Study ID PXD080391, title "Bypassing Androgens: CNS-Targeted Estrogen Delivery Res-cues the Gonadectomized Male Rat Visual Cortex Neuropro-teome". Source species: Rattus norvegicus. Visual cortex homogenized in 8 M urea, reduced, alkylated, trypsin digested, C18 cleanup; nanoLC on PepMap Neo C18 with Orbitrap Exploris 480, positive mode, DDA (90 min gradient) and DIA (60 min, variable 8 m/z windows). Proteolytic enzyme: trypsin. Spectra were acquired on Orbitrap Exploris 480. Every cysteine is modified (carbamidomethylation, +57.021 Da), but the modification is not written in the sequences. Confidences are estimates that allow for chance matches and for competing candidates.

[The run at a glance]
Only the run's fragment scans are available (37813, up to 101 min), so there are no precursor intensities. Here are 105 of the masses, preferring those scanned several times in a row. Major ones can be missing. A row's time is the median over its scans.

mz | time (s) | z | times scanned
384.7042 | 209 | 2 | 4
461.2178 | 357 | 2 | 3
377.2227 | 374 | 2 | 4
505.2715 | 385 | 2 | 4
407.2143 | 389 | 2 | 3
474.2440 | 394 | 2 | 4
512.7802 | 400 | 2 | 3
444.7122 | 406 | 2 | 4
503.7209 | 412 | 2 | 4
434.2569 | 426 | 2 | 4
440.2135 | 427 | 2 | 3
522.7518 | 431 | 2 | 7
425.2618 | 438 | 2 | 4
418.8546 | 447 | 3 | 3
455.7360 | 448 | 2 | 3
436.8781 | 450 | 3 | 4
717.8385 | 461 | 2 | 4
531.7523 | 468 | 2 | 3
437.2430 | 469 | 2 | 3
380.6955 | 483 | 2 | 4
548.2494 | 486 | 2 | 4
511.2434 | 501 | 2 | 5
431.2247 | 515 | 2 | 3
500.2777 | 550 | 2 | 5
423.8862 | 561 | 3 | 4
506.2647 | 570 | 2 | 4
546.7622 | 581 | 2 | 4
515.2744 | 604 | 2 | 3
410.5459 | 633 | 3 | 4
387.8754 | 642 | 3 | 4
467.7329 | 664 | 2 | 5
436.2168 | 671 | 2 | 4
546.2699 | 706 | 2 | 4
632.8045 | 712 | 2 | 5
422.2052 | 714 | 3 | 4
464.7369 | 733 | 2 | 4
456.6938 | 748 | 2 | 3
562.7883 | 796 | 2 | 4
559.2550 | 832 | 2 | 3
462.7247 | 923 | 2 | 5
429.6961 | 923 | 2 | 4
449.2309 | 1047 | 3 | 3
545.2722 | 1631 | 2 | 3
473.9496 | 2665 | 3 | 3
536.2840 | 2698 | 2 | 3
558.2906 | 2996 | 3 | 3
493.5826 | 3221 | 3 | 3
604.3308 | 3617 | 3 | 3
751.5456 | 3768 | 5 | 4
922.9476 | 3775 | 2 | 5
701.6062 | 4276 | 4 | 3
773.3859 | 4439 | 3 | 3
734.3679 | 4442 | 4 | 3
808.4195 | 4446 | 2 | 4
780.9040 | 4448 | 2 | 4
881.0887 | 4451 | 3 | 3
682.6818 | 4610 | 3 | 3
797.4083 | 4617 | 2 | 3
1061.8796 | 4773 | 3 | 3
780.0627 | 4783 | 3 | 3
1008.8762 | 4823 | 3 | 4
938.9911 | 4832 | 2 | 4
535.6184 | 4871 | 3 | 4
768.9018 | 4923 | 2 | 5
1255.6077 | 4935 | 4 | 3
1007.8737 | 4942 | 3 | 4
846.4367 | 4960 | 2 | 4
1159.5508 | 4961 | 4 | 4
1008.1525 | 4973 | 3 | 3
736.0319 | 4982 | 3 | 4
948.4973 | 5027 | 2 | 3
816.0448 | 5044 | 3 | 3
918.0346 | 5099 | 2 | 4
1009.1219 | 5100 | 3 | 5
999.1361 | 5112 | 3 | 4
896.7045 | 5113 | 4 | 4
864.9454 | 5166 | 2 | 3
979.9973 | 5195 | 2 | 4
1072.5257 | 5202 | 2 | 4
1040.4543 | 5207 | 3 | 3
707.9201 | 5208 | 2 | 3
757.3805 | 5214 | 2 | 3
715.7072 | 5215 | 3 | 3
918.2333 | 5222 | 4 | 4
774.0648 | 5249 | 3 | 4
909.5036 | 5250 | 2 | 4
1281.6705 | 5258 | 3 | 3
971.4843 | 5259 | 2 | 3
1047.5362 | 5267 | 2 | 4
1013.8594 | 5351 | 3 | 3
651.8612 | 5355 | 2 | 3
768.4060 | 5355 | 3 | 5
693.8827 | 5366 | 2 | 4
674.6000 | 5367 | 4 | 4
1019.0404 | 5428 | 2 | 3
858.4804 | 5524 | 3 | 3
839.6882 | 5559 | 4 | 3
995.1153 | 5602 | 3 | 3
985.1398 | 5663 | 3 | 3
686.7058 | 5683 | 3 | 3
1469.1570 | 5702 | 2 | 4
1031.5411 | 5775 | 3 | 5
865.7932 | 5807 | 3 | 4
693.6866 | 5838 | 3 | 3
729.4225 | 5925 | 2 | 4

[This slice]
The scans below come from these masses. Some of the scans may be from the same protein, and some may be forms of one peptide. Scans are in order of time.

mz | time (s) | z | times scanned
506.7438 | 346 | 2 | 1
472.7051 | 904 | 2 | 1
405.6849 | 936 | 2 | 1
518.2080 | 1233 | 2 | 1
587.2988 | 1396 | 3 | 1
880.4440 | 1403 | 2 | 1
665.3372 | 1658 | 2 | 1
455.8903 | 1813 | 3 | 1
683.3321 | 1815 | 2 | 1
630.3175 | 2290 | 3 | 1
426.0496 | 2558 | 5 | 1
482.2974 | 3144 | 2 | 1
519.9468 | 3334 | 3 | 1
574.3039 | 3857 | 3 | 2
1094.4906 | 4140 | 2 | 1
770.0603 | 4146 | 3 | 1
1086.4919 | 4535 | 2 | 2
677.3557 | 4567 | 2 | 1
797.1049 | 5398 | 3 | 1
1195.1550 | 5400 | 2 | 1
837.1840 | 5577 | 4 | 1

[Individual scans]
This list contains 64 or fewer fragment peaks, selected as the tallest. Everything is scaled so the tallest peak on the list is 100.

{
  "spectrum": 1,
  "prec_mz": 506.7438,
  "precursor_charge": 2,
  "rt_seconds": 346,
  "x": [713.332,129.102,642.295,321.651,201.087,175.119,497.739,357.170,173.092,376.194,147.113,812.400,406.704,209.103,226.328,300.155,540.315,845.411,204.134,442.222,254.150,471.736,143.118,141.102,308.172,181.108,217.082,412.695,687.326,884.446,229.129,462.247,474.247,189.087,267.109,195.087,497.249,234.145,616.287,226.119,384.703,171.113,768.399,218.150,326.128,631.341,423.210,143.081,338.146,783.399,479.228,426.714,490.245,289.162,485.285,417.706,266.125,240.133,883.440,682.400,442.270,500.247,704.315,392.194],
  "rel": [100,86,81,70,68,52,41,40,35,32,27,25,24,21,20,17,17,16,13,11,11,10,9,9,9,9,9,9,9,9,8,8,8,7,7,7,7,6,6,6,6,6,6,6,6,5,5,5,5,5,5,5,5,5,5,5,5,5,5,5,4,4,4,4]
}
Explained peaks: [(143.12, "internal AV-28"), (171.11, "internal AV"), (173.09, "a2"), (175.12, "y1"), (181.11, "internal AH-28"), (189.09, "internal ES-28"), (201.09, "b2"), (209.10, "internal AH"), (217.08, "internal ES"), (267.11, "internal HE"), (289.16, "y2"), (300.16, "b3"), (308.17, "internal VAH"), (321.65, "y5(2+)"), (338.15, "internal AHE"), (357.17, "y6(2+)"), (376.19, "y3"), (406.70, "y7(2+)"), (442.22, "y8(2+)"), (490.25, "b5-18"), (497.74, "precursor-18(2+)"), (642.30, "y5"), (713.33, "y6"), (812.40, "y7"), (883.44, "y8")]
Candidate peptides:
  EAVAHESNR (0.99)
Source protein: Gamma-soluble NSF attachment protein (Napg, A6IXL2)
Likely also present: MGHAHSGMGK (2+), giving y1 147.11, y2 204.13, b3 326.13, y4 392.19, y5 479.23, y6 616.29, y7 687.33

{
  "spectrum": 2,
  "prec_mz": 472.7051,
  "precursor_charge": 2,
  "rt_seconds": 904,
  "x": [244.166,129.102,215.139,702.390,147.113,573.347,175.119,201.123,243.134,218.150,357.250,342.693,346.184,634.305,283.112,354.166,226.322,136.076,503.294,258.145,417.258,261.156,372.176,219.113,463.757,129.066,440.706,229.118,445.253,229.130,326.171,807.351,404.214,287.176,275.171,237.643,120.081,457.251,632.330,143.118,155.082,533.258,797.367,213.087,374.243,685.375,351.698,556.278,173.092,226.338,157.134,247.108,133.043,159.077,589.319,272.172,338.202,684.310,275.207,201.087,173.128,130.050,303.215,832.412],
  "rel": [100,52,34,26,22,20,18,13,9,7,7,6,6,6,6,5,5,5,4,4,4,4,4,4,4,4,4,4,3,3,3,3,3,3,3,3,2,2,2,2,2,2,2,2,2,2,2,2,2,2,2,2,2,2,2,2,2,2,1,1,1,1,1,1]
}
Explained peaks: [(129.10, "y1-18"), (136.08, "imm Y"), (147.11, "y1"), (201.12, "y2-17"), (218.15, "y2"), (247.11, "b2-64"), (283.11, "a2"), (404.21, "y4"), (440.71, "precursor-64(2+)"), (533.26, "y5"), (634.31, "y6"), (797.37, "y7")]
Candidate peptides:
  M(ox)YTEGEAK (0.90)
Source protein: Acylphosphatase-2 (Acyp2, P35745)

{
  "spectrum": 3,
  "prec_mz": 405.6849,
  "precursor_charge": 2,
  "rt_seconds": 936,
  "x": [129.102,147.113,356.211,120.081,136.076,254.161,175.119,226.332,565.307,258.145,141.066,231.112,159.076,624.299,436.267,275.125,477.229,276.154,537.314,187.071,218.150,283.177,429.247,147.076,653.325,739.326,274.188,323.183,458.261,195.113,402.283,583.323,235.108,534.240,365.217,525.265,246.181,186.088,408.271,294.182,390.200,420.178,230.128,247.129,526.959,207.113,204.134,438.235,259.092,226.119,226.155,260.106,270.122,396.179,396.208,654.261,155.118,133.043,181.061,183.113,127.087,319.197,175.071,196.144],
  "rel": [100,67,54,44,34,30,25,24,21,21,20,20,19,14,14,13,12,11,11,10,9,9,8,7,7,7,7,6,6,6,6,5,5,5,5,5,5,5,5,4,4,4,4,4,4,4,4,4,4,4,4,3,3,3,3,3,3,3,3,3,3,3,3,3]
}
Explained peaks: [(120.08, "imm F"), (129.10, "y1-18"), (147.11, "y1"), (159.08, "a2"), (187.07, "b2"), (258.15, "y2-18"), (276.15, "y2"), (390.20, "y3"), (477.23, "y4"), (624.30, "y5"), (739.33, "y6")]
Candidate peptides:
  ADFSNEK (0.99)
Source protein: Acylphosphatase-2 (Acyp2, P35745)

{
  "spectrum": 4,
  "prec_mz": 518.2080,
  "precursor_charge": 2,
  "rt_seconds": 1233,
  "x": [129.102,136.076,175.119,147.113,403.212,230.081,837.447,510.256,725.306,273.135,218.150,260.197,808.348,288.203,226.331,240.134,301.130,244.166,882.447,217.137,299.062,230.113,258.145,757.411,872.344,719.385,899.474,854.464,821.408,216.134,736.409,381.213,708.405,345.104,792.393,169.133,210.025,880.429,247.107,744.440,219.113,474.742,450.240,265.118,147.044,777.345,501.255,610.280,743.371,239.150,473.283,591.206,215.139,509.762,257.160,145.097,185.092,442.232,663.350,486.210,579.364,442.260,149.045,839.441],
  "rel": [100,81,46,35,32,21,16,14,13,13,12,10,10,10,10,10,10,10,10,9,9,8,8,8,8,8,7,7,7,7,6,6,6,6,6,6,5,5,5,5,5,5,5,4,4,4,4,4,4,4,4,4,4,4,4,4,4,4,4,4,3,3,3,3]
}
Explained peaks: [(129.10, "y1-18"), (136.08, "imm Y"), (147.11, "y1"), (218.15, "y2"), (247.11, "b2-64"), (345.10, "internal DND"), (381.21, "y3"), (486.21, "precursor-64(2+)"), (591.21, "b5-64"), (610.28, "y5"), (725.31, "y6"), (808.35, "y7-64"), (872.34, "y7")]
Candidate peptides:
  YM(ox)DNDYAK (0.99)
Source protein: Gamma-soluble NSF attachment protein (Napg, A6IXL2)

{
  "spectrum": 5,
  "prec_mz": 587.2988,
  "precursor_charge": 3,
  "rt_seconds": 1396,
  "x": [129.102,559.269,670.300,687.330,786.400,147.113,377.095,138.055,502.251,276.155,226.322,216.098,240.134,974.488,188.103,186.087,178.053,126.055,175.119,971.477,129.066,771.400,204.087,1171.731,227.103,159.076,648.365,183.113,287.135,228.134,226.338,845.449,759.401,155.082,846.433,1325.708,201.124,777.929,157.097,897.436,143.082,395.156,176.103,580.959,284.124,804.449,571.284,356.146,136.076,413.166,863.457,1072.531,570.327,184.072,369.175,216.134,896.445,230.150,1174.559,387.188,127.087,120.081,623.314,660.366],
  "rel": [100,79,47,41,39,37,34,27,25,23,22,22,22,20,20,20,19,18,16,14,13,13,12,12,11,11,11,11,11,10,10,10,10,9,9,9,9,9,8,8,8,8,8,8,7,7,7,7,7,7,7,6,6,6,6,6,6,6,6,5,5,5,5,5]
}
Explained peaks: [(127.09, "internal GP-28"), (129.10, "y1-18"), (147.11, "y1"), (155.08, "internal GP"), (159.08, "internal GT"), (183.11, "internal TV-18"), (186.09, "internal GQ"), (188.10, "a2"), (201.12, "internal TV"), (216.10, "b2"), (216.13, "internal SK"), (227.10, "internal PE"), (228.13, "internal QV"), (276.16, "y2"), (284.12, "internal GPE"), (287.14, "internal TGQ"), (356.15, "internal PEE"), (387.19, "y3-18"), (413.17, "internal GPEE"), (502.25, "y4"), (559.27, "y5"), (571.28, "b6-18"), (670.30, "y6-17"), (687.33, "y6"), (771.40, "b8-18"), (786.40, "y7"), (846.43, "b9"), (896.45, "y8-18"), (897.44, "y8-17"), (971.48, "y9"), (974.49, "b10"), (1072.53, "y10")]
Candidate peptides:
  NTSKGTVTGQVQGPEEK (0.99)
Source protein: Acylphosphatase-2 (Acyp2, P35745)

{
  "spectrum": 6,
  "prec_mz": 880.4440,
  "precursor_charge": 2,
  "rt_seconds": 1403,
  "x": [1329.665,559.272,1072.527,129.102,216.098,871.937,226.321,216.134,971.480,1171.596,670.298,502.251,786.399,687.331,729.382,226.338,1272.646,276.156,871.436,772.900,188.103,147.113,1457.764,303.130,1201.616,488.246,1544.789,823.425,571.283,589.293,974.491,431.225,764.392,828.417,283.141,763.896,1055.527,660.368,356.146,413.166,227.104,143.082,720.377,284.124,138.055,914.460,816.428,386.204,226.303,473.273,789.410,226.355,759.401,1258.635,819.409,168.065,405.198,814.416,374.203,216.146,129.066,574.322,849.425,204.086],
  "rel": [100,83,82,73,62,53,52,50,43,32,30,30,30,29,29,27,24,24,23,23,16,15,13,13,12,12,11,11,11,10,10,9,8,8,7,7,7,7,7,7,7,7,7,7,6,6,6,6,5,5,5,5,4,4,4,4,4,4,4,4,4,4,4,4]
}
Same neutral mass as scan 5, at another charge and at about the same time. Shared peaks include that scan's y1, y2, y4, y5, y6, y7, y9 and y10.
Explained peaks: [(129.10, "y1-18"), (147.11, "y1"), (188.10, "a2"), (216.10, "b2"), (216.13, "internal SK"), (227.10, "internal PE"), (276.16, "y2"), (283.14, "internal QGP"), (284.12, "internal GPE"), (303.13, "b3"), (356.15, "internal PEE"), (374.20, "internal TSKG"), (386.20, "b8-18(2+)"), (405.20, "y3"), (413.17, "internal GPEE"), (431.23, "b4"), (488.25, "b5"), (502.25, "y4"), (559.27, "y5"), (571.28, "b6-18"), (589.29, "b6"), (670.30, "y6-17"), (687.33, "y6"), (720.38, "y14-18(2+)"), (729.38, "y14(2+)"), (763.90, "y15-18(2+)"), (764.39, "y15-17(2+)"), (772.90, "y15(2+)"), (786.40, "y7"), (789.41, "b8"), (814.42, "y16-18(2+)"), (823.43, "y16(2+)"), (828.42, "b9-18"), (871.44, "precursor-18(2+)"), (871.94, "precursor-17(2+)"), (914.46, "y8"), (971.48, "y9"), (974.49, "b10"), (1072.53, "y10"), (1171.60, "y11"), (1201.62, "b12"), (1258.64, "b13"), (1272.65, "y12"), (1329.67, "y13"), (1457.76, "y14"), (1544.79, "y15")]
Candidate peptides:
  NTSKGTVTGQVQGPEEK (0.99)
Source protein: Acylphosphatase-2 (Acyp2, P35745)

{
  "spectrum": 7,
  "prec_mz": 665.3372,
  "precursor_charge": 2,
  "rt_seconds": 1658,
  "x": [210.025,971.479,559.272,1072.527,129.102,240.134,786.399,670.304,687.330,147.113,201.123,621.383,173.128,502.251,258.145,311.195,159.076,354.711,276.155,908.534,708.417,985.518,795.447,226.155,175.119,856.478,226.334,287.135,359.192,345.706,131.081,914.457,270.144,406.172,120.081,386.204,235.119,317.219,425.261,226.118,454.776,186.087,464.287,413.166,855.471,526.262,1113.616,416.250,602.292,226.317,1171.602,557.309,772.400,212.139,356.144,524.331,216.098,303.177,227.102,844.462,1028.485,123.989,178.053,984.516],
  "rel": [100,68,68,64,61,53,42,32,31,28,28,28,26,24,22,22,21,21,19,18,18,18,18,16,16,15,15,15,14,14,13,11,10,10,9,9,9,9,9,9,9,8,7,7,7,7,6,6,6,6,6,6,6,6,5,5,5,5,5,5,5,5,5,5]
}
Against scan 6, this peptide measures about 430.21 Da lighter. The peaks in common include that scan's y4, y5, y6, y7, y8, y9, y10 and y11. Moved by the same mass: scan 6's b6 to 159.08 (b2 here), b8 to 359.19 (b4 here).
Explained peaks: [(129.10, "y1-18"), (131.08, "a2"), (147.11, "y1"), (159.08, "b2"), (173.13, "internal TV-28"), (186.09, "internal GQ"), (201.12, "internal TV"), (227.10, "internal PE"), (240.13, "b3-18"), (258.15, "b3"), (276.16, "y2"), (287.14, "internal TGQ"), (356.14, "internal PEE"), (359.19, "b4"), (386.20, "internal VTGQ"), (413.17, "internal GPEE"), (502.25, "y4"), (526.26, "b6-18"), (559.27, "y5"), (670.30, "y6-17"), (687.33, "y6"), (786.40, "y7"), (914.46, "y8"), (971.48, "y9"), (1072.53, "y10"), (1171.60, "y11")]
Candidate peptides:
  GTVTGQVQGPEEK (0.99)
Source protein: Acylphosphatase-2 (Acyp2, P35745)

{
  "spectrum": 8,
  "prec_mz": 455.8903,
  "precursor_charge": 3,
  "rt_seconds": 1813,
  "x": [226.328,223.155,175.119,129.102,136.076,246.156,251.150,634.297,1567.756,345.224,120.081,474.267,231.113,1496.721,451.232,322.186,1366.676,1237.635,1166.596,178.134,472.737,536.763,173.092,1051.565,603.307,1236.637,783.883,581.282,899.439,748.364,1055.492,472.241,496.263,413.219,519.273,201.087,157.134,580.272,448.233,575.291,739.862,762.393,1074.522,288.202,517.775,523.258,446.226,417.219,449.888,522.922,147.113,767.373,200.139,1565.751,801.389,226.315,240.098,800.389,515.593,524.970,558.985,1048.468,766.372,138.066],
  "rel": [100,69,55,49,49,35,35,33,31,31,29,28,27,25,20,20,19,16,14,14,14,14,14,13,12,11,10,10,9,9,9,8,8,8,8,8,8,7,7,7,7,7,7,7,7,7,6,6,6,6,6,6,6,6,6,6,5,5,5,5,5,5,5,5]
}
Explained peaks: [(120.08, "imm F"), (175.12, "y1"), (288.20, "y2"), (417.22, "y7(2+)"), (448.23, "y3"), (449.89, "precursor-18(3+)"), (472.24, "y8-18(2+)"), (472.74, "y8-17(2+)"), (519.27, "y4"), (536.76, "y9-18(2+)"), (634.30, "y5"), (762.39, "y6")]
Candidate peptides:
  QFEQAKDACLR (0.99)
Source protein: Gamma-soluble NSF attachment protein (Napg, A6IXL2)

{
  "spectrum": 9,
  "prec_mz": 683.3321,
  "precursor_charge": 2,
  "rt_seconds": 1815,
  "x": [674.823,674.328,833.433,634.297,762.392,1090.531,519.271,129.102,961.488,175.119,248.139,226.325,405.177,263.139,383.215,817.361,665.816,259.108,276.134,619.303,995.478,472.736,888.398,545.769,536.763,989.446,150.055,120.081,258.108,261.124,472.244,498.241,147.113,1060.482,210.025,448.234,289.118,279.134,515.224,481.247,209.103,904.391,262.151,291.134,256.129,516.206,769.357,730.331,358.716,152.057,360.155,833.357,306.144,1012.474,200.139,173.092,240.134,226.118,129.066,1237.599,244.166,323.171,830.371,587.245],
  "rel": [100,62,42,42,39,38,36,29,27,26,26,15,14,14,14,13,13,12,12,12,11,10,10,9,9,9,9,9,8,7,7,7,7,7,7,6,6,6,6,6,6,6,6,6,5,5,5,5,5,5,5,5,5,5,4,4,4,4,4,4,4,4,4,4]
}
Same neutral mass as scan 8, at another charge and at about the same time. Recurring here: scan 8's y1, y3, y4, y5 and y6.
Explained peaks: [(120.08, "imm F"), (175.12, "y1"), (200.14, "internal AK"), (248.14, "a2"), (258.11, "internal EQ"), (259.11, "b2-17"), (276.13, "b2"), (405.18, "b3"), (448.23, "y3"), (472.24, "y8-18(2+)"), (472.74, "y8-17(2+)"), (481.25, "y8(2+)"), (515.22, "b4-18"), (516.21, "b4-17"), (519.27, "y4"), (536.76, "y9-18(2+)"), (545.77, "y9(2+)"), (587.25, "b5-17"), (619.30, "y10(2+)"), (634.30, "y5"), (674.33, "precursor-18(2+)"), (674.82, "precursor-17(2+)"), (762.39, "y6"), (830.37, "b7-17"), (833.43, "y7"), (961.49, "y8"), (1090.53, "y9"), (1237.60, "y10")]
Candidate peptides:
  QFEQAKDACLR (0.99)
Source protein: Gamma-soluble NSF attachment protein (Napg, A6IXL2)

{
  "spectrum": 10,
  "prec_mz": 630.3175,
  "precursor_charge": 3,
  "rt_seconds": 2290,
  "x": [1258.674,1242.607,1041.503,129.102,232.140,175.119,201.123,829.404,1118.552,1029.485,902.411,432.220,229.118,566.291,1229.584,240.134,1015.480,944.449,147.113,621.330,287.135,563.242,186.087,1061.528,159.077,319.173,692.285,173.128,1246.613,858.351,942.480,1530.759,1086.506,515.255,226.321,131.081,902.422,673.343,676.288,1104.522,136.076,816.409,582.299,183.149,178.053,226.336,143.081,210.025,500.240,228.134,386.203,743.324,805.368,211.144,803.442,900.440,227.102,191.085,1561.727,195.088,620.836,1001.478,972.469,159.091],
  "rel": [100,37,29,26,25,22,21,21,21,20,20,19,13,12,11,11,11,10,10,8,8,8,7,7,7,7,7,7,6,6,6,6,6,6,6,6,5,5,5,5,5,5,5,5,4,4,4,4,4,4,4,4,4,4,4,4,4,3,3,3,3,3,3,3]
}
Against scan 7, this peptide measures about 559.27 Da heavier. The peaks in common include scan 7's b2 and y1. Shifted by that mass: that scan's y4 to 1061.53 (y9 here), y5 to 1118.55 (y10 here), y6 to 1246.61 (y11 here), y9 to 1530.76 (y14 here).
Explained peaks: [(129.10, "y1-18"), (131.08, "a2"), (147.11, "y1"), (159.08, "b2"), (240.13, "b3-18"), (673.34, "y12(2+)"), (816.41, "y15(2+)"), (1061.53, "y9"), (1118.55, "y10"), (1229.58, "y11-17"), (1246.61, "y11"), (1530.76, "y14")]
Candidate peptides:
  GTVTGQVQGPEEKVNSMK (0.90)
Source protein: Acylphosphatase-2 (Acyp2, P35745)

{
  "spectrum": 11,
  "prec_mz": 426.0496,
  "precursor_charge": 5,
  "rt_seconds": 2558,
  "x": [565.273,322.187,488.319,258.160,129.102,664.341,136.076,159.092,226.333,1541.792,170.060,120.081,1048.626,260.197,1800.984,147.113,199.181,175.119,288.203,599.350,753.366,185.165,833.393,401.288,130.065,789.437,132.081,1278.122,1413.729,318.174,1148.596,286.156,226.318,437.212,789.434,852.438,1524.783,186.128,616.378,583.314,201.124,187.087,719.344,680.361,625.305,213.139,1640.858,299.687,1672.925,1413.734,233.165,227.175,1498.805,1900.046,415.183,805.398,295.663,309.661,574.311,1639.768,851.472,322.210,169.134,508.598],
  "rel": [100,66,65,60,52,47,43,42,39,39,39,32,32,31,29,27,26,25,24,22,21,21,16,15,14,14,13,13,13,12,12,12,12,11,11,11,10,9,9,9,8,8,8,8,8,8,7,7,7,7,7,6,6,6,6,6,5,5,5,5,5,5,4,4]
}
Explained peaks: [(129.10, "y1-18"), (147.11, "y1"), (199.18, "a2"), (227.18, "b2"), (260.20, "y2"), (1048.63, "y9"), (1672.93, "y15"), (1800.98, "y16"), (1900.05, "y17")]
Candidate peptides:
  ILVQARPGQDIRPIGHDIK (0.90)
Source protein: Gephyrin (Gphn, Q03555)

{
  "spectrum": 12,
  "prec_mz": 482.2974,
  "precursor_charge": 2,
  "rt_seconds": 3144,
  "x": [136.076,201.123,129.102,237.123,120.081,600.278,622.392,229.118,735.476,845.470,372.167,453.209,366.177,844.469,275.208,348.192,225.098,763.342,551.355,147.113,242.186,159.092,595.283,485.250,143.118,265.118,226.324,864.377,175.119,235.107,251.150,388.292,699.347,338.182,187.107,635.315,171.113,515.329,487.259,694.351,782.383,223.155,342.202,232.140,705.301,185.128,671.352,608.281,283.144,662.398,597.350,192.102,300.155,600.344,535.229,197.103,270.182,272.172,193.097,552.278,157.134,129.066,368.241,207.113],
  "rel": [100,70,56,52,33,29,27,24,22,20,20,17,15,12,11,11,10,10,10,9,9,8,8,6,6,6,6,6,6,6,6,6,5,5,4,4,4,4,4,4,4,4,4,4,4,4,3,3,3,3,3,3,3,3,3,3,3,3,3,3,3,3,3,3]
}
Explained peaks: [(120.08, "imm F"), (129.10, "y1-18"), (147.11, "y1"), (201.12, "a2"), (229.12, "b2"), (275.21, "y2"), (342.20, "b3"), (348.19, "internal LFS"), (368.24, "y6(2+)"), (388.29, "y3"), (622.39, "y5"), (735.48, "y6")]
Candidate peptides:
  DLLFSIKK (0.95)
Source protein: RCG37539, isoform CRA_b (rCG_37539, A6KIC2)

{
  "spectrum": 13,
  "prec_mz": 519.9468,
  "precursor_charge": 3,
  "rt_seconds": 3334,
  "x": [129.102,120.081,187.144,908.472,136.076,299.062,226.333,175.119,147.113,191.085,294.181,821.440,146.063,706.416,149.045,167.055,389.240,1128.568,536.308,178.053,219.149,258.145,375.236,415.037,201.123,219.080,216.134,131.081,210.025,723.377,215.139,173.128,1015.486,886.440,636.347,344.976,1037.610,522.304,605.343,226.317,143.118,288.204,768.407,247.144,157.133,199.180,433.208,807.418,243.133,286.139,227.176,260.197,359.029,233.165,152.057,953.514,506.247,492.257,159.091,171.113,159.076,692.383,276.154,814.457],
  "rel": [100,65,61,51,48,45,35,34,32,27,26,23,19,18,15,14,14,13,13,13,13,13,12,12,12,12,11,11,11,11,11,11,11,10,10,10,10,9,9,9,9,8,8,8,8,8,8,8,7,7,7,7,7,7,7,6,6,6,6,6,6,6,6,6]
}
Explained peaks: [(120.08, "imm F"), (136.08, "imm Y"), (175.12, "y1"), (187.14, "a2"), (215.14, "b2"), (288.20, "y2"), (375.24, "y3"), (522.30, "y4"), (636.35, "y5"), (723.38, "y6"), (886.44, "y7"), (1015.49, "y8"), (1128.57, "y9")]
Candidate peptides:
  TISKLEYSNFSIR (0.99)
Source protein: Acylphosphatase-2 (Acyp2, P35745)

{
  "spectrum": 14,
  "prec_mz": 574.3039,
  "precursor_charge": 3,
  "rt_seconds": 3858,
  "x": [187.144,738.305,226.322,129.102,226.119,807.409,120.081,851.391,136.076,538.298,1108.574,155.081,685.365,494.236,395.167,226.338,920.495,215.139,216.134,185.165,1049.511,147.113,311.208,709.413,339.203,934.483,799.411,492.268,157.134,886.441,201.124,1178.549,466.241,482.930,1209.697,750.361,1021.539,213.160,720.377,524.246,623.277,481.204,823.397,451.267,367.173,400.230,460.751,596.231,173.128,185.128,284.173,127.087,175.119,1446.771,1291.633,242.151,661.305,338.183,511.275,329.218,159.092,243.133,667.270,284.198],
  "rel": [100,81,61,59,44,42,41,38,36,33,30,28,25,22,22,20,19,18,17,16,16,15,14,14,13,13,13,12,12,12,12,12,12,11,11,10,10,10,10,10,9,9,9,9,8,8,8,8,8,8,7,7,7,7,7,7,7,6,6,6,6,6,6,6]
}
Relative to scan 13, the neutral mass is about 163.07 Da heavier. Recurring here: that scan's b2. Moved by the same mass: scan 13's y1 to 338.18 (y2 here), y2 to 451.27 (y3 here), y3 to 538.30 (y4 here), y4 to 685.37 (y5 here), y5 to 799.41 (y6 here).
Explained peaks: [(120.08, "imm F"), (136.08, "imm Y"), (187.14, "a2"), (215.14, "b2"), (311.21, "internal ISK-18"), (329.22, "internal ISK"), (338.18, "y2"), (451.27, "y3"), (538.30, "y4"), (685.37, "y5"), (799.41, "y6"), (886.44, "y7"), (1049.51, "y8"), (1178.55, "y9"), (1291.63, "y10")]
Candidate peptides:
  TISKLEYSNFSIRY (0.99)
Source protein: Acylphosphatase-2 (Acyp2, P35745)
Likely also present: AADHVEDLPGALSTLSDLHAHK (4+), giving y1 147.11, y2 284.17, b4 395.17, y4 492.27, b5 494.24, b6 623.28, y6 720.38, b7 738.31, y7 807.41, b8 851.39, y8 920.50, y9 1021.54, y10 1108.57, y14 1446.77

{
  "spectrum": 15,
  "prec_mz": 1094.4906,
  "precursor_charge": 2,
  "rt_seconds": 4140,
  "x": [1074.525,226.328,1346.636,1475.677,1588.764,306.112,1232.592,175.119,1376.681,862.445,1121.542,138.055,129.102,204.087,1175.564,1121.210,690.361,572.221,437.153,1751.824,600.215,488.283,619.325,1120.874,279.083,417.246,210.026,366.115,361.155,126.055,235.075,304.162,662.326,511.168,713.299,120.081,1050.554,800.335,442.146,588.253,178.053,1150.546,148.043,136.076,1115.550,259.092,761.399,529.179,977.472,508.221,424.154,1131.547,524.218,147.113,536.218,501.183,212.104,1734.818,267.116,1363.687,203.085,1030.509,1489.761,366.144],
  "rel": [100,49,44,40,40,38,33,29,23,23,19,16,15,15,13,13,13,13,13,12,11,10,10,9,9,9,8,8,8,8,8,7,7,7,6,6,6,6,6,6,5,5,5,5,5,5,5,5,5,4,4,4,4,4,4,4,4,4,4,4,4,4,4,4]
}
Explained peaks: [(136.08, "imm Y"), (175.12, "y1"), (203.09, "internal AM"), (235.08, "internal SM(ox)"), (279.08, "internal M(ox)M"), (304.16, "y2"), (306.11, "b3"), (366.12, "internal SM(ox)M"), (417.25, "y3"), (437.15, "b4"), (442.15, "internal M(ox)MY"), (488.28, "y4"), (529.18, "internal SM(ox)MY"), (536.22, "b5-64"), (572.22, "a5"), (600.22, "b5"), (619.33, "y5"), (690.36, "y6"), (713.30, "b6"), (761.40, "y7"), (862.45, "y8"), (977.47, "y9"), (1074.53, "y10"), (1175.56, "y11"), (1232.59, "y12"), (1346.64, "y13"), (1475.68, "y14"), (1588.76, "y15"), (1751.82, "y16")]
Candidate peptides:
  ASM(ox)MYLENGTPDTAAMALER (0.95)
  ASMM(ox)YLENGTPDTAAMALER (0.05)
Too few site-determining ions to place the modification firmly.
Source protein: Gamma-soluble NSF attachment protein (Napg, A6IXL2)

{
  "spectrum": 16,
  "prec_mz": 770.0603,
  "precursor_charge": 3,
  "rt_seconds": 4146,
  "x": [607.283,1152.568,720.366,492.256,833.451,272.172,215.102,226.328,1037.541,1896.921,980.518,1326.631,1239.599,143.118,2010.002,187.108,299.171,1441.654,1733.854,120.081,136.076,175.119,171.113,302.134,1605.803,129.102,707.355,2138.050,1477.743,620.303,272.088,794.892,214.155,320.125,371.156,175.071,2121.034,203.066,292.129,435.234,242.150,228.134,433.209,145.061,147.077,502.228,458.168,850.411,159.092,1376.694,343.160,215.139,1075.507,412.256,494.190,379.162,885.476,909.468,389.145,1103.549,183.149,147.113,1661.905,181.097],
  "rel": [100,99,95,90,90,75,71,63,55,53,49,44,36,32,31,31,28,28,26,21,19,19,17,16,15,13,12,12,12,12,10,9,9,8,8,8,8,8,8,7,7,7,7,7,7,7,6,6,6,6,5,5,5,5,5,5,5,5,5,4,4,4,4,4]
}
Explained peaks: [(120.08, "imm F"), (136.08, "imm Y"), (143.12, "a2"), (171.11, "b2"), (175.12, "y1"), (299.17, "b3"), (412.26, "b4"), (794.89, "y13-17(2+)"), (1376.69, "y11"), (1477.74, "y12"), (1605.80, "y13"), (1733.85, "y14"), (1896.92, "y15"), (2010.00, "y16"), (2121.03, "y17-17"), (2138.05, "y17")]
Candidate peptides:
  AVQLYQQTANVFENEERLR (0.90)
Source protein: Gamma-soluble NSF attachment protein (Napg, A6IXL2)

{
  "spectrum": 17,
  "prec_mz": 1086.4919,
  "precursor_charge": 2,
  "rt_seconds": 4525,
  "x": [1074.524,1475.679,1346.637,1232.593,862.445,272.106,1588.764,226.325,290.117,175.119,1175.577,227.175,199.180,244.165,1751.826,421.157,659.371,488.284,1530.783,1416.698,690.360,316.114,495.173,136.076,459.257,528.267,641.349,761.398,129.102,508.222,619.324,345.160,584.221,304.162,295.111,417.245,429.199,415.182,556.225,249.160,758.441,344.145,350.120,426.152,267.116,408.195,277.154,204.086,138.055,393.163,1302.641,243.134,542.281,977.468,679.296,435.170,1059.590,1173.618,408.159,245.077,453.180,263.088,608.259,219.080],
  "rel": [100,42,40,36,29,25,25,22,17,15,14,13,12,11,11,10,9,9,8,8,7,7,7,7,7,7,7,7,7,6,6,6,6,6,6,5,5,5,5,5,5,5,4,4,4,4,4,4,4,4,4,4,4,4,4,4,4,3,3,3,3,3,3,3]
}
Relative to scan 15, the neutral mass is about 16.00 Da lighter. The peaks in common include scan 15's y9, y10, y11, y12, y13, y14, y15 and y16. Shifted by that mass: scan 15's b3 to 290.12, b4 to 421.16, b5 to 584.22.
Explained peaks: [(136.08, "imm Y"), (175.12, "y1"), (219.08, "internal SM"), (243.13, "internal LE"), (249.16, "internal YL-28"), (263.09, "internal MM"), (267.12, "internal MY-28"), (272.11, "b3-18"), (277.15, "internal YL"), (290.12, "b3"), (295.11, "internal MY"), (304.16, "y2"), (345.16, "internal AAMA"), (350.12, "internal SMM"), (393.16, "a4"), (408.20, "internal MYL"), (415.18, "internal TPDT"), (417.25, "y3"), (421.16, "b4"), (426.15, "internal MMY"), (488.28, "y4"), (556.23, "a5"), (584.22, "b5"), (619.32, "y5"), (679.30, "b6-18"), (690.36, "y6"), (761.40, "y7"), (862.45, "y8"), (977.47, "y9"), (1074.52, "y10"), (1175.58, "y11"), (1232.59, "y12"), (1346.64, "y13"), (1475.68, "y14"), (1588.76, "y15"), (1751.83, "y16")]
Candidate peptides:
  ASMMYLENGTPDTAAMALER (0.99)
Source protein: Gamma-soluble NSF attachment protein (Napg, A6IXL2)

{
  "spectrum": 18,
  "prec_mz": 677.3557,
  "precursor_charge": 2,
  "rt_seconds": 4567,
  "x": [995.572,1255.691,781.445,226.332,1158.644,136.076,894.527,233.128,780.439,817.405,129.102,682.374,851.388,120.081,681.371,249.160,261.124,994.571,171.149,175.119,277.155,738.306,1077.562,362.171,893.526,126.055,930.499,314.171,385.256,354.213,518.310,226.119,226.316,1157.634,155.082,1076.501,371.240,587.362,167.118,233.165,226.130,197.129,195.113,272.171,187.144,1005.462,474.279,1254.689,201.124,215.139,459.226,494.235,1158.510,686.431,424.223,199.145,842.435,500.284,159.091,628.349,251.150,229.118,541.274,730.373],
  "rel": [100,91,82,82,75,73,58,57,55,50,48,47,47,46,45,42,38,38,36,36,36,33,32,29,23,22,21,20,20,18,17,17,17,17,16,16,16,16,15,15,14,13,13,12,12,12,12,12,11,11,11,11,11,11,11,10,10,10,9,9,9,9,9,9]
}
Explained peaks: [(120.08, "imm F"), (136.08, "imm Y"), (175.12, "y1"), (249.16, "a2"), (272.17, "y2"), (277.16, "b2"), (385.26, "y3"), (424.22, "b3"), (500.28, "y4"), (730.37, "y6"), (817.41, "y7"), (1077.56, "y9")]
Candidate peptides:
  LYFLSTEDLPR (0.99)
Source protein: A-type potassium channel modulatory protein DPP6 (Dpp6, P46101)
Likely also present: PPYTIVYFPVR (2+), giving b2 195.11, y3 371.24, b4 459.23, y4 518.31, y5 681.37, y6 780.44, y7 893.53, y8 994.57, y9 1157.63, y10 1254.69

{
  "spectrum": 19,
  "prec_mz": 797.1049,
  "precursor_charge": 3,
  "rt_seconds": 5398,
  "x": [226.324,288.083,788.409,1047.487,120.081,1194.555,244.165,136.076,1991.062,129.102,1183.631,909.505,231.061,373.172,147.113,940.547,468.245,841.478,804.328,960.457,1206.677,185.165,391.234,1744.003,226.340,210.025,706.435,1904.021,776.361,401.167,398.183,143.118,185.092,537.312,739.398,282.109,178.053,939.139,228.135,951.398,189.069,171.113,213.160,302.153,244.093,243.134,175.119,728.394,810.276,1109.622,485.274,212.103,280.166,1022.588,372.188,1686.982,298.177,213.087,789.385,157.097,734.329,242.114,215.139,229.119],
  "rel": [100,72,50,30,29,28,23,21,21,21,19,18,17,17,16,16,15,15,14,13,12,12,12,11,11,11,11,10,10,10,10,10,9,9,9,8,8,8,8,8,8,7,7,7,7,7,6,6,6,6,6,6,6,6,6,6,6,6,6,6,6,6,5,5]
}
Explained peaks: [(129.10, "y1-18"), (136.08, "imm Y"), (147.11, "y1"), (228.14, "internal LGG"), (280.17, "internal PSL-18"), (298.18, "internal PSL"), (372.19, "b4"), (468.25, "y4"), (485.27, "b5"), (728.39, "b7"), (739.40, "y7"), (841.48, "b8"), (909.51, "y9"), (940.55, "b9"), (1022.59, "y10"), (1109.62, "y11"), (1183.63, "b11"), (1206.68, "y12")]
Candidate peptides:
  SGINLKDLVQDPSLLGGTISAYK (0.99)
Source protein: Gephyrin (Gphn, Q03555)

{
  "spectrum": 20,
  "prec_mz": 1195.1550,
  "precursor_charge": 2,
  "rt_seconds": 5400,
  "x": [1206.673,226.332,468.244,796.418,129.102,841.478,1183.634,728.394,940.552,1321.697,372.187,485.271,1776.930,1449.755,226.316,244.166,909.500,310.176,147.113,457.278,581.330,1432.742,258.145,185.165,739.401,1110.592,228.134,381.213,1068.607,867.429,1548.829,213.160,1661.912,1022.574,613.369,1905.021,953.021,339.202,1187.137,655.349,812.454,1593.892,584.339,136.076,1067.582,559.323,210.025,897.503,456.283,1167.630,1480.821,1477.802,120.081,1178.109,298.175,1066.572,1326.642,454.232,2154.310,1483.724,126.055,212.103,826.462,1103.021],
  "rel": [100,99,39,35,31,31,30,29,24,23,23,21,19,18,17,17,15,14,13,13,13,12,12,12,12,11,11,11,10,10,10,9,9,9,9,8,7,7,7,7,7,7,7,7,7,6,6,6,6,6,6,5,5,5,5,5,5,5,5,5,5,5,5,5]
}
Same neutral mass as scan 19, at another charge and at about the same time. Shared peaks include that scan's b9, b11, y1, y4, y7, y9, y10 and y12.
Explained peaks: [(129.10, "y1-18"), (136.08, "imm Y"), (147.11, "y1"), (185.17, "internal LV-28"), (213.16, "internal LV"), (228.13, "internal IN"), (258.15, "b3"), (298.18, "internal PSL"), (310.18, "y2"), (372.19, "b4"), (381.21, "y3"), (456.28, "internal KDLV"), (457.28, "a5"), (468.24, "y4"), (485.27, "b5"), (581.33, "y5"), (613.37, "b6"), (728.39, "b7"), (739.40, "y7"), (796.42, "y8"), (841.48, "b8"), (909.50, "y9"), (940.55, "b9"), (953.02, "y18(2+)"), (1022.57, "y10"), (1066.57, "y20(2+)"), (1068.61, "b10"), (1183.63, "b11"), (1206.67, "y12"), (1321.70, "y13"), (1432.74, "y14-17"), (1449.76, "y14"), (1480.82, "b14"), (1548.83, "y15"), (1593.89, "b15"), (1661.91, "y16"), (1776.93, "y17"), (1905.02, "y18")]
Candidate peptides:
  SGINLKDLVQDPSLLGGTISAYK (0.99)
Source protein: Gephyrin (Gphn, Q03555)

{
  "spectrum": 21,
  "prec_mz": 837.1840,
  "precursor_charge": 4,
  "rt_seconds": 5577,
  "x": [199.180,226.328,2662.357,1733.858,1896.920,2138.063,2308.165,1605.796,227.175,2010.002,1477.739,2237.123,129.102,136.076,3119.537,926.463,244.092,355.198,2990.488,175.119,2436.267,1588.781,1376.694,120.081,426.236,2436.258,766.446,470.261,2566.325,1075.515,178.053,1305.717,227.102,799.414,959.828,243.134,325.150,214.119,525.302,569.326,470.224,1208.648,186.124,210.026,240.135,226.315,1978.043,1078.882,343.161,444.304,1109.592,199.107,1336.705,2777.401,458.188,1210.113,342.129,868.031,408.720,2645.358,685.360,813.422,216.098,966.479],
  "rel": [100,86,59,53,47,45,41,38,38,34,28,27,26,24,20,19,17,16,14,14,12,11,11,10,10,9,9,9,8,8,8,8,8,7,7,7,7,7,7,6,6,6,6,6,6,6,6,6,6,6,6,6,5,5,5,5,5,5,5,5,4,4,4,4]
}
Relative to scan 16, the neutral mass is about 1037.55 Da heavier. Shared peaks include scan 16's y1, y11, y12, y13, y14, y15, y16 and y17. Moved by the same mass: scan 16's b2 to 1208.65 (b11 here), b3 to 1336.71 (b12 here).
Explained peaks: [(120.08, "imm F"), (136.08, "imm Y"), (175.12, "y1"), (186.12, "internal NV-28"), (199.11, "internal PE-28"), (199.18, "a2"), (214.12, "internal NV"), (216.10, "internal EN-28"), (227.10, "internal PE"), (227.18, "b2"), (243.13, "internal IE"), (244.09, "internal EN"), (325.15, "internal ENV-18"), (342.13, "internal DPE"), (343.16, "internal ENV"), (355.20, "internal PEK"), (408.72, "y6(2+)"), (426.24, "internal PEKA"), (444.30, "y3"), (458.19, "internal ENVD"), (470.22, "internal DPEK"), (470.26, "b4"), (525.30, "internal PEKAV"), (569.33, "b5"), (685.36, "y5-17"), (926.46, "y23(3+)"), (1075.52, "y8-17"), (1109.59, "b10"), (1208.65, "b11"), (1210.11, "y20-17(2+)"), (1336.71, "b12"), (1376.69, "y11"), (1477.74, "y12"), (1588.78, "y13-17"), (1605.80, "y13"), (1733.86, "y14"), (1896.92, "y15"), (2010.00, "y16"), (2138.06, "y17"), (2237.12, "y18"), (2308.17, "y19"), (2436.27, "y20"), (2662.36, "y22"), (2777.40, "y23"), (2990.49, "y25"), (3119.54, "y26")]
Candidate peptides:
  LIENVDPEKAVQLYQQTANVFENEERLR (0.99)
Source protein: Gamma-soluble NSF attachment protein (Napg, A6IXL2)

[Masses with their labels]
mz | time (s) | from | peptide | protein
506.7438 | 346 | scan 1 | EAVAHESNR | Napg
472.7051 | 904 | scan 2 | M(ox)YTEGEAK | Acyp2
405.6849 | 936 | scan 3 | ADFSNEK | Acyp2
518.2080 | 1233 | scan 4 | YM(ox)DNDYAK | Napg
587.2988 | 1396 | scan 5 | NTSKGTVTGQVQGPEEK | Acyp2
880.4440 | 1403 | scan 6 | NTSKGTVTGQVQGPEEK | Acyp2
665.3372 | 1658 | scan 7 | GTVTGQVQGPEEK | Acyp2
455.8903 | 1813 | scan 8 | QFEQAKDACLR | Napg
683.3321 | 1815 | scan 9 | QFEQAKDACLR | Napg
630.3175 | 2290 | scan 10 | GTVTGQVQGPEEKVNSMK | Acyp2
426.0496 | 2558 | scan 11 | ILVQARPGQDIRPIGHDIK | Gphn
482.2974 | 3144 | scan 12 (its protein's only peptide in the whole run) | DLLFSIKK | RCG37539, isoform CRA_b (A6KIC2) (rests on one peptide)
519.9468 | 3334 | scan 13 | TISKLEYSNFSIR | Acyp2
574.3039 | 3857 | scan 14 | TISKLEYSNFSIRY | Acyp2
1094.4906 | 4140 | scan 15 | ASM(ox)MYLENGTPDTAAMALER (site uncertain) | Napg
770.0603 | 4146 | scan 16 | AVQLYQQTANVFENEERLR | Napg
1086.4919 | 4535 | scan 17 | ASMMYLENGTPDTAAMALER | Napg
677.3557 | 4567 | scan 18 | LYFLSTEDLPR | Dpp6
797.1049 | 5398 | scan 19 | SGINLKDLVQDPSLLGGTISAYK | Gphn
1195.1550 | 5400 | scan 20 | SGINLKDLVQDPSLLGGTISAYK | Gphn
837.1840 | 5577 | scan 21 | LIENVDPEKAVQLYQQTANVFENEERLR | Napg

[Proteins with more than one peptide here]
- Scans 1, 4, 8, 9, 15, 16, 17 and 21: 6 peptides of Gamma-soluble NSF attachment protein (Napg, A6IXL2). These scans cover residues 50-69, 101-120, 124-151 and 261-268 of its 312 residues.
- Scans 2, 3, 5, 6, 7, 10, 13 and 14: 7 peptides of Acylphosphatase-2 (Acyp2, P35745). These scans cover residues 23-30, 40-61 and 77-97 of its 97 residues.
- Scans 11, 19 and 20: 2 peptides of Gephyrin (Gphn, Q03555). These scans cover residues 35-57 and 479-497 of its 768 residues.